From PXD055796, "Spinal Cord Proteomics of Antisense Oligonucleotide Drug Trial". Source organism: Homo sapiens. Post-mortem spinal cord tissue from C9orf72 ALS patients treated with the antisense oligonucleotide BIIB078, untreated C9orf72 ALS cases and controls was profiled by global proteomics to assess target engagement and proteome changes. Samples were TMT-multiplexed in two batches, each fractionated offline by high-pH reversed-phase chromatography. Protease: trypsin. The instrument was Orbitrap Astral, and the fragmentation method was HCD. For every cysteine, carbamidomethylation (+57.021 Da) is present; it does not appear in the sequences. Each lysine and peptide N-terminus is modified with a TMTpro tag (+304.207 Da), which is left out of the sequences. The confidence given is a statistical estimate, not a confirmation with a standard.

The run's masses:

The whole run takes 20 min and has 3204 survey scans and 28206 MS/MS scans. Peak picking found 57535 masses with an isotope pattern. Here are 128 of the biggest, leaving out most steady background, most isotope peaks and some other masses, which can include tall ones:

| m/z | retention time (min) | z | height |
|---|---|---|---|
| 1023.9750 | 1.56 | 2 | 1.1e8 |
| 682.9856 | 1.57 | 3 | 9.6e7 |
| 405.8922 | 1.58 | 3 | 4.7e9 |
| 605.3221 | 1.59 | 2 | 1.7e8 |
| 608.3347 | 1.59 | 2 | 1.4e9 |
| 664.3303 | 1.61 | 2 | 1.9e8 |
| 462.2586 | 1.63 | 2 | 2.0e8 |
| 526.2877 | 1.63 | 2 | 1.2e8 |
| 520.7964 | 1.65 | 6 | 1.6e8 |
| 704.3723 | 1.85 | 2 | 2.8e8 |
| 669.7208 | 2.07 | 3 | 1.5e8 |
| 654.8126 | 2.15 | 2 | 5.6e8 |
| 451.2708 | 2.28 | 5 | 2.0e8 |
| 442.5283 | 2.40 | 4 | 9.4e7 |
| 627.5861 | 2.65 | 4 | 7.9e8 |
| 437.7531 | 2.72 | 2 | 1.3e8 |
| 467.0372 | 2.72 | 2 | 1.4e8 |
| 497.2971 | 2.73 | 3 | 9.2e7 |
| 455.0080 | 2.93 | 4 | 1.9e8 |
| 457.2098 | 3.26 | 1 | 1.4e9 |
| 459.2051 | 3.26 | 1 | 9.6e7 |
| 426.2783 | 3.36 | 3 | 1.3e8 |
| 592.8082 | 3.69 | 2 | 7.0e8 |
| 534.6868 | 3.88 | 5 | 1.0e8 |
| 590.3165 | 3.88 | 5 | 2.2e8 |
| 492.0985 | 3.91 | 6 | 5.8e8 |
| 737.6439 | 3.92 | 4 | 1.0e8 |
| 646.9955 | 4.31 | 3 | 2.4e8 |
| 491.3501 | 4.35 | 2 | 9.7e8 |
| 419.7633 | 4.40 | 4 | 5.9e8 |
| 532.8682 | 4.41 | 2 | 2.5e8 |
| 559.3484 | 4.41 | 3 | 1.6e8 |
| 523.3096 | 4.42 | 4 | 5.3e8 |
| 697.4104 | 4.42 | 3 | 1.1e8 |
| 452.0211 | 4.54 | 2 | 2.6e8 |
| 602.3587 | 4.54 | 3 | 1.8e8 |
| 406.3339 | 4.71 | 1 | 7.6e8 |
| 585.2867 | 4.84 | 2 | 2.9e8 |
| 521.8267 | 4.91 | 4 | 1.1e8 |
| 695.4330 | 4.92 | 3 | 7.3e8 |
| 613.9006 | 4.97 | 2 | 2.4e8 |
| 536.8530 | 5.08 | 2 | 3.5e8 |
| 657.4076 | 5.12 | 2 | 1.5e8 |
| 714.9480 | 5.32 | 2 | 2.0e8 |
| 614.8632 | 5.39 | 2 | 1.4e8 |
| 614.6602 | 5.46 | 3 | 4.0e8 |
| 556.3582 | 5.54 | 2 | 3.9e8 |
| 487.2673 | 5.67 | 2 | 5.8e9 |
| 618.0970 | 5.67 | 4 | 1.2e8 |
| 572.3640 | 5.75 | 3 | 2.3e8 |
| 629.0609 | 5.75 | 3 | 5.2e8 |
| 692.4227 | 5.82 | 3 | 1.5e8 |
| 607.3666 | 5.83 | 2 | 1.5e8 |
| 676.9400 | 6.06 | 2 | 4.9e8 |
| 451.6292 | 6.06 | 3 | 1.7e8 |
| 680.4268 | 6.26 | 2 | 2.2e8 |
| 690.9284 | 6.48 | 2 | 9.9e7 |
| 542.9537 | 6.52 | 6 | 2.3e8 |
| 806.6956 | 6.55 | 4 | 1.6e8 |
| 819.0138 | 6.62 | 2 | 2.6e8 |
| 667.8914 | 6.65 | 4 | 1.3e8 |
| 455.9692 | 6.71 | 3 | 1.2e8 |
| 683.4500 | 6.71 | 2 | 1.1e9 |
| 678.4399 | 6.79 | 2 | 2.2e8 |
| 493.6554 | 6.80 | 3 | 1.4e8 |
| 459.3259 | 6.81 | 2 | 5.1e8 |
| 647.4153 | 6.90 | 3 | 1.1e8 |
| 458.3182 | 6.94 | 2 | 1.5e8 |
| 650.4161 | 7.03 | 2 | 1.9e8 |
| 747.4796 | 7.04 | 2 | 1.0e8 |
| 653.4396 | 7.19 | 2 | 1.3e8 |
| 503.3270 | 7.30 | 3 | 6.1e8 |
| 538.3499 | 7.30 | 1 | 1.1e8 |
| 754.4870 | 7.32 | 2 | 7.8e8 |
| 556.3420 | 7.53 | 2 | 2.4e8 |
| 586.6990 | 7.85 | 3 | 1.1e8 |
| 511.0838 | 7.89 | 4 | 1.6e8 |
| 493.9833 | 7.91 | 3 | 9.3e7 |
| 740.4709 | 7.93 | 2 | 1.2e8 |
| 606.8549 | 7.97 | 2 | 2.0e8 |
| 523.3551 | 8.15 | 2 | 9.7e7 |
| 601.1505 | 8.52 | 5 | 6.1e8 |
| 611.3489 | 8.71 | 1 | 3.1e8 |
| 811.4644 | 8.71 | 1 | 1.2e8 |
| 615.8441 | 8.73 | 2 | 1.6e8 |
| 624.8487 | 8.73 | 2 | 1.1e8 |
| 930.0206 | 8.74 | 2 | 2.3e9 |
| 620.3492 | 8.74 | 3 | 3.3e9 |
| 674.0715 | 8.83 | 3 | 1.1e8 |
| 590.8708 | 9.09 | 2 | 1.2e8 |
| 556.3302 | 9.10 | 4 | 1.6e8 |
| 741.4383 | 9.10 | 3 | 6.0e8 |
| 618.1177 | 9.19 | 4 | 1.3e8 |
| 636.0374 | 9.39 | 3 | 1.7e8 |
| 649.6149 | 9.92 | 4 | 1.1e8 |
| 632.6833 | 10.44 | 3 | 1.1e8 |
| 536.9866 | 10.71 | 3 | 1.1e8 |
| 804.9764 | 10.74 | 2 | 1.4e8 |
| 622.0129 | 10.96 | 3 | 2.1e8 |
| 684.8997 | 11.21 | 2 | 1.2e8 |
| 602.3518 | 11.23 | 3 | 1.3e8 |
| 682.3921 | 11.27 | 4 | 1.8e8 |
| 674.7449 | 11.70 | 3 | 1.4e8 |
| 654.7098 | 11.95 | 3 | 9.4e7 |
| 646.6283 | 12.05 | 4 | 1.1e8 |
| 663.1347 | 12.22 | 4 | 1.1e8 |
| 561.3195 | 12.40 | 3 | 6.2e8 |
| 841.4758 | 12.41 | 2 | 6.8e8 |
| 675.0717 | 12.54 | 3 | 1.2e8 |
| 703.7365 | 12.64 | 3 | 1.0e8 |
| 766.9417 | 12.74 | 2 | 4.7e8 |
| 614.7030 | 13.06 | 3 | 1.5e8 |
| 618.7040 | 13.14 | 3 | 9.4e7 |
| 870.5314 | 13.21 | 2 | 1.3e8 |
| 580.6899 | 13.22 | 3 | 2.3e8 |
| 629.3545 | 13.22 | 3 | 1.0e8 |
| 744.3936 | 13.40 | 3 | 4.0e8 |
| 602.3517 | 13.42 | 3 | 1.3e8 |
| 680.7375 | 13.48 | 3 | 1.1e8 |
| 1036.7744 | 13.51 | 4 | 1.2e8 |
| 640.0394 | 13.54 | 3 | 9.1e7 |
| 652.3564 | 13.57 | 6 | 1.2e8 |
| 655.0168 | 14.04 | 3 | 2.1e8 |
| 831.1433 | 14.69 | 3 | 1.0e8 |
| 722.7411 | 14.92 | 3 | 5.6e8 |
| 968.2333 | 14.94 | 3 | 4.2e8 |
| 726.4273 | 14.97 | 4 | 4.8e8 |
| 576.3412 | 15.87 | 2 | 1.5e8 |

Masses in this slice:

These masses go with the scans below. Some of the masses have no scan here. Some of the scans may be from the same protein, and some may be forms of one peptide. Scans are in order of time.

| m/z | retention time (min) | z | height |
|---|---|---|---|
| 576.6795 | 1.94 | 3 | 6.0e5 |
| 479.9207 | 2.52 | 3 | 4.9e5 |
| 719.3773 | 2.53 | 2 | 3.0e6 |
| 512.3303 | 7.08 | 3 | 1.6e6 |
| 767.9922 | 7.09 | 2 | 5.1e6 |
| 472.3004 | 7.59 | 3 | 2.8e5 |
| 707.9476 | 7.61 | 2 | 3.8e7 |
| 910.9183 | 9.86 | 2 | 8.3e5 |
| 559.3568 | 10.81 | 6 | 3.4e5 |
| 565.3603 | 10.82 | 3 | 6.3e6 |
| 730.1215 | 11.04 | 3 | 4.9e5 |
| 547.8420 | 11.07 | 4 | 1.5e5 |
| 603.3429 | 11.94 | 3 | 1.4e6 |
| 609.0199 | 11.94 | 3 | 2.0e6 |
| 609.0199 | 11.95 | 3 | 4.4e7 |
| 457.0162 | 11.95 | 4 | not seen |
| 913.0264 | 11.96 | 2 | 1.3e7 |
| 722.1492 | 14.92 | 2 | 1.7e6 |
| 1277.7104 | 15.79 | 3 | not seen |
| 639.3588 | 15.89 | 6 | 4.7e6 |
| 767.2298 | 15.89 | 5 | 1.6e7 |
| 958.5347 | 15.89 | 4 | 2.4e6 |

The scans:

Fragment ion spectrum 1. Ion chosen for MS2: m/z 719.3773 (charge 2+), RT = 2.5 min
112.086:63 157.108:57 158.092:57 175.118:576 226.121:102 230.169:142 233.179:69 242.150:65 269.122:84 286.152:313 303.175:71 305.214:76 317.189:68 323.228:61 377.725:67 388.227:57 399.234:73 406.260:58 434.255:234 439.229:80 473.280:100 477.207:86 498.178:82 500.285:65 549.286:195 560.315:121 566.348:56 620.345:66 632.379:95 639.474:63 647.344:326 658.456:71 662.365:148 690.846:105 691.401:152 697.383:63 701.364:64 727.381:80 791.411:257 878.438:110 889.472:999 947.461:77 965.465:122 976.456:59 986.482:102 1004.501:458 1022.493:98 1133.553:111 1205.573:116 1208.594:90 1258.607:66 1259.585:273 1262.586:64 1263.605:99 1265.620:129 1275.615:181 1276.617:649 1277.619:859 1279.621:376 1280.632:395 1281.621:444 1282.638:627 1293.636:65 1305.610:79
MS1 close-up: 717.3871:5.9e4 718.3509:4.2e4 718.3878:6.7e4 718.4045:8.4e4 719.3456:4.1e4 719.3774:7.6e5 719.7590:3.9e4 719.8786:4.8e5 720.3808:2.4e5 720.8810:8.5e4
Peak labels: 175.118 y1 | 303.175 y2 | 473.280 y4 | 560.315 y5 | 647.344 y6 | 889.472 y8 | 1004.501 y9 | 434.255 b1 | 549.286 b2 | 662.365 b3 | 791.411 b4 | 878.438 b5 | 965.465 b6 | 1022.493 b7 | 157.108 y1-H2O | 158.092 y1-NH3 | 286.152 y2-NH3 | 399.234 y3-NH3 | 986.482 y9-H2O | 947.461 b6-H2O | 406.260 a1 | 242.150 LQ internal | 112.086 R-NH3 immonium | 305.214 intact tag
Best hit: EDLESSGLQR
How sure: 99%
Protein: Jupiter microtubule associated homolog 1 (JPT1, Q9UK76)

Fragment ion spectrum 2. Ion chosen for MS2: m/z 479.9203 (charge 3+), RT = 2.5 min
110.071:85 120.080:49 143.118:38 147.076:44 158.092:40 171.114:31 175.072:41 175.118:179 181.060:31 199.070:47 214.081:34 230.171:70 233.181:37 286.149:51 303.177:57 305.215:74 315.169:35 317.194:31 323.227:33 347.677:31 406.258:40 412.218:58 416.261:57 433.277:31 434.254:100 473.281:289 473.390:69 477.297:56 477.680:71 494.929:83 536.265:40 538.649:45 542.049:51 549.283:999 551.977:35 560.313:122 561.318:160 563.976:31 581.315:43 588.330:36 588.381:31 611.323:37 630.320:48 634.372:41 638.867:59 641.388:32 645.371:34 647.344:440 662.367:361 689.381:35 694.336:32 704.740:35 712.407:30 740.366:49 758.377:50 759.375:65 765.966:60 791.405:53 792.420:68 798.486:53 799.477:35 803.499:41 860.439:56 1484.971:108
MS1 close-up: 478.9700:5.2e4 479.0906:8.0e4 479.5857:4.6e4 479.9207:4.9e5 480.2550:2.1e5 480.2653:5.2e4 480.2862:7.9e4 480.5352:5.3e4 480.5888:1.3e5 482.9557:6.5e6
The same neutral mass as scan 1, at another charge and at about the same time. Recurring here: scan 1's b2, b3, b4, y1, y2, y4, y5 and y6.
Peak labels: 175.118 y1 | 303.177 y2 | 416.261 y3 | 473.281 y4 | 560.313 y5 | 647.344 y6 | 434.254 b1 | 549.283 b2 | 662.367 b3 | 791.405 b4 | 158.092 y1-NH3 | 286.149 y2-NH3 | 630.320 y6-NH3 | 315.169 y6-H2O²⁺ | 758.377 y7-H2O | 860.439 b5-H2O | 406.258 a1 | 634.372 a3 | 143.118 GL-CO internal | 147.076 SS-CO internal | 171.114 GL internal | 175.072 SS internal | 305.215 intact tag
Best hit: EDLESSGLQR
How sure: 99%
Protein: Jupiter microtubule associated homolog 1 (JPT1, Q9UK76)

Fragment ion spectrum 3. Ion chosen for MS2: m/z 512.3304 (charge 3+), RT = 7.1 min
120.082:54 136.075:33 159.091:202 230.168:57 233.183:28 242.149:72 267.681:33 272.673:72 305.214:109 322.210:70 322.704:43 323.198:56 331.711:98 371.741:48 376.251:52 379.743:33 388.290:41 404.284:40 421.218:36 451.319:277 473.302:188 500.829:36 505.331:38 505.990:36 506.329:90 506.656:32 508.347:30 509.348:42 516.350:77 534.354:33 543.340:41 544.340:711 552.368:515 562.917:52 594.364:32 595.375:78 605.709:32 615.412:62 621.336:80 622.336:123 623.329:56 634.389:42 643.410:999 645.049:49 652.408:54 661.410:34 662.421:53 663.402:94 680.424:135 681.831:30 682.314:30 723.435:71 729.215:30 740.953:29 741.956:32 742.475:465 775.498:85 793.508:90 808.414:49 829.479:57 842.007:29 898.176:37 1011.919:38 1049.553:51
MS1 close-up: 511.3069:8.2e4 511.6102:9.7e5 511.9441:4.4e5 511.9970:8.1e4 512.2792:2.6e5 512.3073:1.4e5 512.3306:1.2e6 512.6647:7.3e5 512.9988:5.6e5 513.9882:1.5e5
Peak labels: 451.319 y1 | 552.368 y2 | 680.424 y3 | 793.508 y4 | 473.302 b2 | 544.340 b3 | 643.410 b4 | 742.475 b5 | 534.354 y2-H2O | 267.681 y2-H2O²⁺ | 662.421 y3-H2O | 663.402 y3-NH3 | 331.711 y3-H2O²⁺ | 775.498 y4-H2O | 516.350 a3 | 615.412 a4 | 506.329 prec-H2O³⁺ | 506.656 prec-NH3³⁺ | 242.149 LQ internal | 305.214 intact tag
Best hit: PAAVVLQTK
How sure: 99%
Protein: Neutral alpha-glucosidase AB (GANAB, Q14697)

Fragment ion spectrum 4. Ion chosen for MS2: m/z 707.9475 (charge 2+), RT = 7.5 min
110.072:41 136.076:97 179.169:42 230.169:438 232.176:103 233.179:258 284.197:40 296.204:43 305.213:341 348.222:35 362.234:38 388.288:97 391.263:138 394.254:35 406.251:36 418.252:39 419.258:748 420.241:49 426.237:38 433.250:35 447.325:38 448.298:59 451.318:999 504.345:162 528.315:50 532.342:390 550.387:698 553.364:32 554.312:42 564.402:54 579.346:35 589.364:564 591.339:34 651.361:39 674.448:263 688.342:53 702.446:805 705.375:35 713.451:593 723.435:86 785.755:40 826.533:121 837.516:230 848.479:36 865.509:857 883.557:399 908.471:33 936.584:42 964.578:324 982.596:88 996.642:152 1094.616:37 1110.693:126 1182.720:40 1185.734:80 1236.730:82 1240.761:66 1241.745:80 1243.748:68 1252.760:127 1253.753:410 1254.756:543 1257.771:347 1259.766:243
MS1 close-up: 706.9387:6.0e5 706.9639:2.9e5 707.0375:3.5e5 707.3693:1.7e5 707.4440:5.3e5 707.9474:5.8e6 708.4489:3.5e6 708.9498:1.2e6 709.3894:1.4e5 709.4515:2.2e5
Peak labels: 451.318 y1 | 550.387 y2 | 713.451 y3 | 826.533 y4 | 883.557 y5 | 996.642 y6 | 419.258 b1 | 532.342 b2 | 589.364 b3 | 702.446 b4 | 865.509 b5 | 964.578 b6 | 848.479 b5-NH3 | 391.263 a1 | 504.345 a2 | 674.448 a4 | 837.516 a5 | 936.584 a6 | 284.197 LGL internal | 136.076 Y immonium | 305.213 intact tag
Best hit: NLGLYVK
How sure: 99%
Protein: Neutral alpha-glucosidase AB (GANAB, Q14697)

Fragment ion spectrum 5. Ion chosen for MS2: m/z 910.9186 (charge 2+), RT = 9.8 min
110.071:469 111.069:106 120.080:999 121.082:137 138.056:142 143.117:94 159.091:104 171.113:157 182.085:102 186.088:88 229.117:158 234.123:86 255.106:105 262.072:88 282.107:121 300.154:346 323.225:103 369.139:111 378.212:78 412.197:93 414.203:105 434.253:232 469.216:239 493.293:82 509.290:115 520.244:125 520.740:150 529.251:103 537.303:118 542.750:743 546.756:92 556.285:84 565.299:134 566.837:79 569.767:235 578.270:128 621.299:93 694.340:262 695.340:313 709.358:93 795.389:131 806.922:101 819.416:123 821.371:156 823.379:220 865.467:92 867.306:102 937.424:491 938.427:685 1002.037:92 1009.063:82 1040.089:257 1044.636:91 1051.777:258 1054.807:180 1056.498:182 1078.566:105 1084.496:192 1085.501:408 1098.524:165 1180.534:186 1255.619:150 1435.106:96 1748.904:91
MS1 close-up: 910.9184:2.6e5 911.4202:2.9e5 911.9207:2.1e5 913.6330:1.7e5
Peak labels: 182.085 y1 | 434.253 b1 | 565.299 b2 | 694.340 b3 | 823.379 b4 | 937.424 b5 | 1084.496 b6 | 537.303 a2 | 795.389 a4 | 1056.498 a6 | 300.154 AVE internal | 120.080 F immonium | 121.082 F immonium iso1
Best hit: EMEENFAVEAANY
How sure: 99%
Protein: Vimentin (VIM, P08670)

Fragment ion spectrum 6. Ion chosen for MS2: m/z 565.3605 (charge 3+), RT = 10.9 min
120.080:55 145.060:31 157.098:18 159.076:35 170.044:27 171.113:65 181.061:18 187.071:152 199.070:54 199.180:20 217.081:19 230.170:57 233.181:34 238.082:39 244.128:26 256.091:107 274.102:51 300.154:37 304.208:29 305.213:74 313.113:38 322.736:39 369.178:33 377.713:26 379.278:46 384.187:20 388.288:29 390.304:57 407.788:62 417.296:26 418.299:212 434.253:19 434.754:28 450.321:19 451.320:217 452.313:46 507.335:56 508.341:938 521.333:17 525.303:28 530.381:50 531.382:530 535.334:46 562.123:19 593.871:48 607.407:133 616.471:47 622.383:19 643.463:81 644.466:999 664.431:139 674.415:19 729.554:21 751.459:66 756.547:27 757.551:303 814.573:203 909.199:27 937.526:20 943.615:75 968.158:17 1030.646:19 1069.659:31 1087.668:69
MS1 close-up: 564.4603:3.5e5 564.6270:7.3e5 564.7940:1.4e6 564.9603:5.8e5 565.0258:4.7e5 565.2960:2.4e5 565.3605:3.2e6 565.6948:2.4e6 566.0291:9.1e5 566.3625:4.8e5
Peak labels: 451.320 y1 | 508.341 y2 | 607.407 y3 | 304.208 y3²⁺ | 664.431 y4 | 751.459 y5 | 937.526 y7 | 418.299 b1 | 531.382 b2 | 644.466 b3 | 757.551 b4 | 814.573 b5 | 943.615 b6 | 1030.646 b7 | 1087.668 b8 | 1069.659 b8-H2O | 390.304 a1 | 616.471 a3 | 729.554 a4 | 145.060 SG internal | 157.098 GV internal | 159.076 GE-CO internal | 171.113 IG internal | 187.071 GE internal | 199.070 ES-H2O internal | 217.081 ES internal | 244.128 SGV internal | 256.091 GES-H2O internal | 274.102 GES internal | 300.154 IGE internal | 305.213 intact tag
Best hit: ILIIGESGVGK
How sure: 99%
Protein: Ras-related protein Rab-18 (RAB18, Q9NP72)

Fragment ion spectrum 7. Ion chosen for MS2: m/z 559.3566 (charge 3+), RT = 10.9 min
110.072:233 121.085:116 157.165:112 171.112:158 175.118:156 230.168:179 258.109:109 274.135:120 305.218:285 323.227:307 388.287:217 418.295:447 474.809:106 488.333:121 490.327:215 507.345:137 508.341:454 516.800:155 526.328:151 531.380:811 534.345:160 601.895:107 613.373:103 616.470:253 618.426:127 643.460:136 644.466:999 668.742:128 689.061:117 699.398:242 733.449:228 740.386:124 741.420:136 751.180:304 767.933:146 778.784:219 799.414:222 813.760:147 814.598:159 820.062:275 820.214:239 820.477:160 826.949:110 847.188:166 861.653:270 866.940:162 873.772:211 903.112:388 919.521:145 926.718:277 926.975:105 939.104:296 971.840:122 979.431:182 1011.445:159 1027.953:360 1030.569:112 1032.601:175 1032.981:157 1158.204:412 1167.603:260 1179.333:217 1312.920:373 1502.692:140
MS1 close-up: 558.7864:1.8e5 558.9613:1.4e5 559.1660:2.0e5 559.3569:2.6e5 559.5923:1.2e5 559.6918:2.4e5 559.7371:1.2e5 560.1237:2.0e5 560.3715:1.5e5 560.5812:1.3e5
Relative to scan 6, the neutral mass is about 18.01 Da lighter. Shared peaks include that scan's b1, b2, b3 and y2. Moved by the same mass: scan 6's y5 to 733.449, y7 to 919.521.
Peak labels: 508.341 y2 | 733.449 y5 | 919.521 y7 | 1032.601 y8 | 516.800 y8²⁺ | 418.295 b1 | 531.380 b2 | 644.466 b3 | 490.327 y2-H2O | 616.470 a3
Best hit: ILIIGES[-18.0106]GVGK
How sure: 80%
Other possibilities: another sequence or form (20%)
Protein: Ras-related protein Rab-18 (RAB18, Q9NP72), if the peptide is right

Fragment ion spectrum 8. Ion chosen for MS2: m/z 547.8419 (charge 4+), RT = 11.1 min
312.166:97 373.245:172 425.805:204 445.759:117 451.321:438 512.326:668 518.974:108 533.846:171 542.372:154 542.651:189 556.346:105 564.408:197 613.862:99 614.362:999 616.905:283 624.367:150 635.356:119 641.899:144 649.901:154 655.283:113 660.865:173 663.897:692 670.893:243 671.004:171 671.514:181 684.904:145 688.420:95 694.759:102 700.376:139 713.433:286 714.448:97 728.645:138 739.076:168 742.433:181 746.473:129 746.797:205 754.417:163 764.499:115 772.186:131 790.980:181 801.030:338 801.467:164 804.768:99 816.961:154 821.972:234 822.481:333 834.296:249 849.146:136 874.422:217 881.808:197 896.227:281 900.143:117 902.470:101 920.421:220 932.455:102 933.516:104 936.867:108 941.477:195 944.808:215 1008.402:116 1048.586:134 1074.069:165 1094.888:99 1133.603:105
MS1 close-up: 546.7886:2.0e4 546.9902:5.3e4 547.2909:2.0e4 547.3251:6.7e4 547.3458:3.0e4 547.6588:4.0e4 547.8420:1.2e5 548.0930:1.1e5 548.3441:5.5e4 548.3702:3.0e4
Peak labels: 451.321 y1 | 564.408 y2 | 425.805 b2²⁺ | 614.362 b5²⁺ | 663.897 b6²⁺ | 713.433 b7²⁺ | 746.473 y4-NH3 | 660.865 y9-H2O²⁺
Best hit: IKFDDVVQAIK
How sure: 99%
Protein: 1-phosphatidylinositol 4,5-bisphosphate phosphodiesterase gamma-2 (PLCG2, P16885)

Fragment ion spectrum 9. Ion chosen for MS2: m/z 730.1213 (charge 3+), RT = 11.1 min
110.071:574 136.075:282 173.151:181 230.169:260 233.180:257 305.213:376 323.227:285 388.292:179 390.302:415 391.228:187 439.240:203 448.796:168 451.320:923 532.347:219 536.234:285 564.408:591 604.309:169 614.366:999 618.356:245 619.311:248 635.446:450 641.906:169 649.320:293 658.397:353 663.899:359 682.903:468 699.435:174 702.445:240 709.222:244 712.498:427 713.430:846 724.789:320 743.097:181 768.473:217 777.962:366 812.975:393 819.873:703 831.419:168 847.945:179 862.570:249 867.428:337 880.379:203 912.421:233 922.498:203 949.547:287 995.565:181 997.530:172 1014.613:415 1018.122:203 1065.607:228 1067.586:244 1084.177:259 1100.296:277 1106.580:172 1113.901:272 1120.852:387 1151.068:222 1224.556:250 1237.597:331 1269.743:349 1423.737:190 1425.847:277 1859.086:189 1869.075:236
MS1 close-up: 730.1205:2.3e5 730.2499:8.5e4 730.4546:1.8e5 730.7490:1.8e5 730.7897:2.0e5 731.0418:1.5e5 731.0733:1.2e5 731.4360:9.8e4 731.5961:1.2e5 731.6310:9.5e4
The same neutral mass as scan 8, in a different charge state and at about the same time. Shared peaks include scan 8's b5²⁺, b6²⁺, b7²⁺, y1 and y2.
Peak labels: 451.320 y1 | 564.408 y2 | 635.446 y3 | 862.570 y5 | 614.366 b5²⁺ | 663.899 b6²⁺ | 1425.847 b7 | 713.430 b7²⁺ | 812.975 b9²⁺ | 390.302 a1 | 305.213 intact tag
Best hit: IKFDDVVQAIK
How sure: 99%
Protein: 1-phosphatidylinositol 4,5-bisphosphate phosphodiesterase gamma-2 (PLCG2, P16885)

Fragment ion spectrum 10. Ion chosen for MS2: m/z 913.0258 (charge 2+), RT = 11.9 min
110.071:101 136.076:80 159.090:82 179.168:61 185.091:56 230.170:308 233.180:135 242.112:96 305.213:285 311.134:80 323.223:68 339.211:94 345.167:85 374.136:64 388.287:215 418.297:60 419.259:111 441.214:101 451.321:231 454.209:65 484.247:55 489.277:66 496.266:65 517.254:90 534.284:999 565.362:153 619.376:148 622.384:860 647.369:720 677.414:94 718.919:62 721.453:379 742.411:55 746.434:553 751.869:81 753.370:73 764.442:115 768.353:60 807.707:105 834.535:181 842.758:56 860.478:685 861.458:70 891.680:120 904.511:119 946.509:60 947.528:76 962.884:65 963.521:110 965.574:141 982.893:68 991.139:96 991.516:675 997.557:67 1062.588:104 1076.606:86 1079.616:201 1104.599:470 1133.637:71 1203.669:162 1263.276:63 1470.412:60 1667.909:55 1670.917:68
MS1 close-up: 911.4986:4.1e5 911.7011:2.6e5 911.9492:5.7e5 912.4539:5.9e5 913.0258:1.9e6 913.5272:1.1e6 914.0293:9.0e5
Peak labels: 451.321 y1 | 565.362 y2 | 622.384 y3 | 721.453 y4 | 834.535 y5 | 965.574 y6 | 1079.616 y7 | 419.259 b1 | 534.284 b2 | 647.369 b3 | 746.434 b4 | 860.478 b5 | 991.516 b6 | 1104.599 b7 | 1203.669 b8 | 1062.588 y7-NH3 | 517.254 b2-NH3 | 619.376 a3 | 963.521 a6 | 1076.606 a7 | 904.511 prec-NH3²⁺ | 305.213 intact tag
Best hit: NDIVNMLVGNK
How sure: 99%
Protein: Ras-related protein Rab-18 (RAB18, Q9NP72)

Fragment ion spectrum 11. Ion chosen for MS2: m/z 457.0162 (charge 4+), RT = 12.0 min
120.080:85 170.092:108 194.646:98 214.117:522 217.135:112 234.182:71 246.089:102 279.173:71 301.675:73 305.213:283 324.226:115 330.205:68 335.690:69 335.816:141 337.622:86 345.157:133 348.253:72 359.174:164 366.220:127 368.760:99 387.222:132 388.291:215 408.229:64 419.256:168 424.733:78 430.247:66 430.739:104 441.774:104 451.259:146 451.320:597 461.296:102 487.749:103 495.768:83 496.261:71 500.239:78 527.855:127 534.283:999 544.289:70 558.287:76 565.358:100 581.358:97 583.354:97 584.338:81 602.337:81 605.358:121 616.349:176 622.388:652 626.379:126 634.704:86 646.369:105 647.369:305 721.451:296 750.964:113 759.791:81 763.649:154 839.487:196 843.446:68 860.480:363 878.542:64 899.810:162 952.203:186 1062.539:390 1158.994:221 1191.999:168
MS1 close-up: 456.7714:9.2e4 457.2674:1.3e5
Same neutral mass as scan 10, at another charge and at about the same time. The peaks in common include that scan's b1, b2, b3, b5, y1, y2, y3 and y4.
Peak labels: 451.320 y1 | 565.358 y2 | 622.388 y3 | 721.451 y4 | 419.256 b1 | 534.283 b2 | 647.369 b3 | 860.480 b5 | 605.358 y3-NH3 | 843.446 b5-NH3 | 345.157 VNM internal | 359.174 NML internal | 305.213 intact tag
Best hit: NDIVNMLVGNK
How sure: 99%
Protein: Ras-related protein Rab-18 (RAB18, Q9NP72)

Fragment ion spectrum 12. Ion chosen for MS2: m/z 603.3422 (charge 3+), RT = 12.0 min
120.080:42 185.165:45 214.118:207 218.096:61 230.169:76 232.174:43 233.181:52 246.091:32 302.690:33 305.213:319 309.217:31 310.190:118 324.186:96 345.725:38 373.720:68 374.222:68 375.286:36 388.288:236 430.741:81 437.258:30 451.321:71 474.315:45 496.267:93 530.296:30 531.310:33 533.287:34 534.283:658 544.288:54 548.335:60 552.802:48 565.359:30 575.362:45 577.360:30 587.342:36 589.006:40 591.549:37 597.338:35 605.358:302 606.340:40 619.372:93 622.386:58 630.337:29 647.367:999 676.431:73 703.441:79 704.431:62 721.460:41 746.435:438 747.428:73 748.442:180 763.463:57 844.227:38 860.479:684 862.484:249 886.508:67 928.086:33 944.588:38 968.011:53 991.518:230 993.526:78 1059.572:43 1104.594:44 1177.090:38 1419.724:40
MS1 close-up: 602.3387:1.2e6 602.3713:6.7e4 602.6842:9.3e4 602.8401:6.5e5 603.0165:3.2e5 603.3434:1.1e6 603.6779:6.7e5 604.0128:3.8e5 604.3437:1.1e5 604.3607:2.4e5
Peak labels: no assignments
Best hit: no confident match

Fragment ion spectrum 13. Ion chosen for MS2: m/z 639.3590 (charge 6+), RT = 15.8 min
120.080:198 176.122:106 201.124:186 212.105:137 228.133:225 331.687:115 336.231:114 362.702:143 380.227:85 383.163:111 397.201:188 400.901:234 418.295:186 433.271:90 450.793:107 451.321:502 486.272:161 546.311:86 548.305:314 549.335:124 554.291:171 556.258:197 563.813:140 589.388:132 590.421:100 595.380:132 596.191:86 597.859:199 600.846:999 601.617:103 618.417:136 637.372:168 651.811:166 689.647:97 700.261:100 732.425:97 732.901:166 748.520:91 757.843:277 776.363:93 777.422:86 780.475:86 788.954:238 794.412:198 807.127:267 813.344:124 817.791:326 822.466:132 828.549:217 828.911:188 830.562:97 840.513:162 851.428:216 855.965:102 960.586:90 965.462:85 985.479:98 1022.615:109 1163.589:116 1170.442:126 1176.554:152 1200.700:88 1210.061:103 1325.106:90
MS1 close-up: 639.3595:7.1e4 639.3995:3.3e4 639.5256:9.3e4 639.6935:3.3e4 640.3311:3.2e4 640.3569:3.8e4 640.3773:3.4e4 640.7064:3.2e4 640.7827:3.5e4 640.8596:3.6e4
Peak labels: 451.321 y1 | 1200.700 y8 | 600.846 y8²⁺ | 400.901 y8³⁺ | 418.295 b1 | 618.417 b3 | 828.549 b5 | 380.227 y4-NH3²⁺ | 1022.615 b7-NH3 | 590.421 a3 | 120.080 F immonium
Best hit: ISLPLPNFSSLNLRETN[+0.9840]LDSLPLVDTHSK as its M+1 isotope
How sure: 20%
Other possibilities: ISLPLPNFSSLN[+0.9840]LRETNLDSLPLVDTHSK as its M+1 isotope (20%); ISLPLPN[+0.9840]FSSLNLRETNLDSLPLVDTHSK as its M+1 isotope (15%); another sequence or form (45%)
Protein: Vimentin (VIM, P08670), if the peptide is right

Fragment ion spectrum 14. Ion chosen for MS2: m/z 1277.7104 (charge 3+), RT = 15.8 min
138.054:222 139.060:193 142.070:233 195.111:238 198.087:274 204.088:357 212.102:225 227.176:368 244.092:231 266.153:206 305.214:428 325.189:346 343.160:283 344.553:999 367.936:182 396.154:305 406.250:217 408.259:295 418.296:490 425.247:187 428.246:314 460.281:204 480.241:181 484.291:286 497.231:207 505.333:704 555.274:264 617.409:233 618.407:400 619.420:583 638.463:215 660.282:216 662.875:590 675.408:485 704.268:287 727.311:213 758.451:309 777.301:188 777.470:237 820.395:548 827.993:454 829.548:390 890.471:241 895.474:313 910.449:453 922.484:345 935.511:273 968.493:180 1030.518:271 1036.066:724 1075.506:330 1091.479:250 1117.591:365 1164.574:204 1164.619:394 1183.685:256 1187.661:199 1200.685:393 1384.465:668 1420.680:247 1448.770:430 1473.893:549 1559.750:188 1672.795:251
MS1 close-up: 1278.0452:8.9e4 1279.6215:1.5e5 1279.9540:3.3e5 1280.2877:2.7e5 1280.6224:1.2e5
Peak labels: 675.408 y3 | 1200.685 y8 | 418.296 b1 | 505.333 b2 | 618.407 b3 | 1473.893 b11 | 758.451 y4-H2O | 1183.685 y8-NH3 | 305.214 intact tag
Best hit: ISLPLPNFSSLNLRETN[+0.9840]LDSLPLVDTHSK as its M+1 isotope
How sure: 15%
Other possibilities: ISLPLPN[+0.9840]FSSLNLRETNLDSLPLVDTHSK as its M+1 isotope (15%); ISLPLPNFSSLN[+0.9840]LRETNLDSLPLVDTHSK as its M+1 isotope (10%); another sequence or form (60%)
Protein: Vimentin (VIM, P08670), if the peptide is right

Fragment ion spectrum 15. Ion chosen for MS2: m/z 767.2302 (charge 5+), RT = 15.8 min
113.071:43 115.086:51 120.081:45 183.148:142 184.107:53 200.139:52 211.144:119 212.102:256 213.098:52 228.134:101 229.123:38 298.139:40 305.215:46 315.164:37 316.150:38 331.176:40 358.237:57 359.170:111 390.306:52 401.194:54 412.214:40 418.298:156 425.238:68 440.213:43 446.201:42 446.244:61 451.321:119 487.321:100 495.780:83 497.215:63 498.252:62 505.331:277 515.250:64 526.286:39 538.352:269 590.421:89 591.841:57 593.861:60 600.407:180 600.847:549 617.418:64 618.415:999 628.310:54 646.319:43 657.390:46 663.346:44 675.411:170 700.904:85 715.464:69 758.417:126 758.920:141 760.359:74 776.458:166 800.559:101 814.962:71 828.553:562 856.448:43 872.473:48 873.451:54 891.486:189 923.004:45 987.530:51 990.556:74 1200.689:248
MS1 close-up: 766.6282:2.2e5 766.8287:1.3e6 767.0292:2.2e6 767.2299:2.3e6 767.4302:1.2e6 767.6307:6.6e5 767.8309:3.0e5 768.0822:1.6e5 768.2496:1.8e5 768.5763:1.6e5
Peak labels: 451.321 y1 | 538.352 y2 | 675.411 y3 | 776.458 y4 | 891.486 y5 | 446.244 y5²⁺ | 990.556 y6 | 495.780 y6²⁺ | 1200.689 y8 | 600.847 y8²⁺ | 657.390 y9²⁺ | 700.904 y10²⁺ | 758.417 y11²⁺ | 814.962 y12²⁺ | 872.473 y13²⁺ | 923.004 y14²⁺ | 987.530 y15²⁺ | 418.298 b1 | 505.331 b2 | 618.415 b3 | 715.464 b4 | 828.553 b5 | 591.841 y8-H2O²⁺ | 487.321 b2-H2O | 600.407 b3-H2O | 390.306 a1 | 590.421 a3 | 800.559 a5 | 183.148 LP-CO internal | 184.107 PN-CO internal | 200.139 LN-CO internal | 211.144 LP internal | 212.102 PN internal | 228.134 LN internal | 298.139 LDS-H2O internal | 315.164 SLN internal | 316.150 LDS internal | 359.170 PNF internal | 425.238 PLVD internal | 446.201 PNFS internal | 526.286 PLVDT internal | 646.319 PNFSSL internal | 663.346 PLVDTH internal | 120.081 F immonium | 305.215 intact tag | 758.920 y11²⁺ iso1
Best hit: ISLPLPNFSSLNLRETN[+0.9840]LDSLPLVDTHSK as its M+2 isotope
How sure: 80%
Other possibilities: ISLPLPNFSSLN[+0.9840]LRETNLDSLPLVDTHSK as its M+2 isotope (5%); another sequence or form (15%)
Protein: Vimentin (VIM, P08670)

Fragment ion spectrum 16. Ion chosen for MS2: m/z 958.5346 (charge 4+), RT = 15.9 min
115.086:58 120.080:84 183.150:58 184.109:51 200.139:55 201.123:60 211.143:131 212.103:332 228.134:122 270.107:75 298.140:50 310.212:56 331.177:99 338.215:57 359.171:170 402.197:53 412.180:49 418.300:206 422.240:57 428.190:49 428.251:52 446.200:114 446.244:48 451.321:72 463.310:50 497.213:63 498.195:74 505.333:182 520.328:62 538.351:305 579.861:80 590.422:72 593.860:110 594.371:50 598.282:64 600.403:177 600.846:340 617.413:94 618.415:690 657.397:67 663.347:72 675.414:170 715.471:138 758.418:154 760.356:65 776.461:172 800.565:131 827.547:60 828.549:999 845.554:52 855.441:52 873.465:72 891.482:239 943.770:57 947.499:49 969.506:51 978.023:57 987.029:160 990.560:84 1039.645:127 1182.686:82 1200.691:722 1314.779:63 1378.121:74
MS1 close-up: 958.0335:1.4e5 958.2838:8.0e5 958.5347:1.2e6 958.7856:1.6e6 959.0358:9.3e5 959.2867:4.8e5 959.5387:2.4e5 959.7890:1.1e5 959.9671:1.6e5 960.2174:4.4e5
Peak labels: 451.321 y1 | 538.351 y2 | 675.414 y3 | 338.215 y3²⁺ | 776.461 y4 | 891.482 y5 | 446.244 y5²⁺ | 990.560 y6 | 1200.691 y8 | 600.846 y8²⁺ | 657.397 y9²⁺ | 758.418 y11²⁺ | 987.029 y15²⁺ | 418.300 b1 | 505.333 b2 | 618.415 b3 | 715.471 b4 | 828.549 b5 | 1039.645 b7 | 873.465 y5-H2O | 1182.686 y8-H2O | 978.023 y15-H2O²⁺ | 600.403 b3-H2O | 590.422 a3 | 183.150 LP-CO internal | 184.109 PN-CO internal | 200.139 NL-CO internal | 201.123 SL internal | 211.143 LP internal | 212.103 PN internal | 228.134 NL internal | 310.212 PLV internal | 359.171 PNF internal | 422.240 PLPN internal | 446.200 PNFS internal | 663.347 PLVDTH internal | 120.080 F immonium
Best hit: ISLPLPNFSSLN[+0.9840]LRETNLDSLPLVDTHSK as its M+1 isotope
How sure: 60%
Other possibilities: ISLPLPNFSSLNLRETN[+0.9840]LDSLPLVDTHSK as its M+1 isotope (20%); ISLPLPNFSSLNLRETNLDSLPLVDTHSK as its M+2 isotope (5%)
The 1 Da shift has two readings: isotope or deamidation.
Protein: Vimentin (VIM, P08670)

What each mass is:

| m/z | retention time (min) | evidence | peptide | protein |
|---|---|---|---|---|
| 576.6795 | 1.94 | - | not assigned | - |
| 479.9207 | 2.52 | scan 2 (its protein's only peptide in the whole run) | EDLESSGLQR | JPT1 (rests on one peptide) |
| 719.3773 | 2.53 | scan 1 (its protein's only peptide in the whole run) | EDLESSGLQR | JPT1 (rests on one peptide) |
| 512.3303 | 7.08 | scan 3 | PAAVVLQTK | GANAB |
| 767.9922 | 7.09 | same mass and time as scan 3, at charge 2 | PAAVVLQTK | GANAB |
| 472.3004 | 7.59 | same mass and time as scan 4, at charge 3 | NLGLYVK | GANAB |
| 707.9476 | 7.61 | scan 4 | NLGLYVK | GANAB |
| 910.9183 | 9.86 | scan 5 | EMEENFAVEAANY | VIM |
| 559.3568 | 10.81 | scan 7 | ILIIGES[-18.0106]GVGK (uncertain) | RAB18, if the peptide is right |
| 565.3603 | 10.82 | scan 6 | ILIIGESGVGK | RAB18 |
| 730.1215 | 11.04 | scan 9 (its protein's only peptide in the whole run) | IKFDDVVQAIK | PLCG2 (rests on one peptide) |
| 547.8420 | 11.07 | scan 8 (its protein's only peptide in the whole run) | IKFDDVVQAIK | PLCG2 (rests on one peptide) |
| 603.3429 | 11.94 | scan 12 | not assigned | - |
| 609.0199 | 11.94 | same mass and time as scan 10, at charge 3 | NDIVNMLVGNK | RAB18 |
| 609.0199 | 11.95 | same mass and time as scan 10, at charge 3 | NDIVNMLVGNK | RAB18 |
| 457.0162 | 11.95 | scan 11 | NDIVNMLVGNK | RAB18 |
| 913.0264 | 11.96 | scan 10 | NDIVNMLVGNK | RAB18 |
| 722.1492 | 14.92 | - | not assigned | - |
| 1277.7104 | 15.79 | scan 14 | ISLPLPNFSSLNLRETN[+0.9840]LDSLPLVDTHSK as its M+1 isotope (only a guess) | VIM, if the peptide is right |
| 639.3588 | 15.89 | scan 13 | ISLPLPNFSSLNLRETN[+0.9840]LDSLPLVDTHSK as its M+1 isotope (only a guess) | VIM, if the peptide is right |
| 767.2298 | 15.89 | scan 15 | ISLPLPNFSSLNLRETN[+0.9840]LDSLPLVDTHSK as its M+2 isotope (uncertain) | VIM |
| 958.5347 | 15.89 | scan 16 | ISLPLPNFSSLN[+0.9840]LRETNLDSLPLVDTHSK as its M+1 isotope (uncertain) | VIM |

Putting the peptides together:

- Scans 3 and 4: 2 peptides of Neutral alpha-glucosidase AB (GANAB, Q14697). These scans cover residues 485-491 and 900-908 of its 944 residues.
- Scans 5, 15 and 16: 2 peptides of Vimentin (VIM, P08670). These scans cover residues 346-358 and 411-439 of its 466 residues. Scans 13 and 14 may belong here too.
- Scans 6, 10 and 11: 2 peptides of Ras-related protein Rab-18 (RAB18, Q9NP72). These scans cover residues 11-21 and 113-123 of its 206 residues. Scan 7 may belong here too.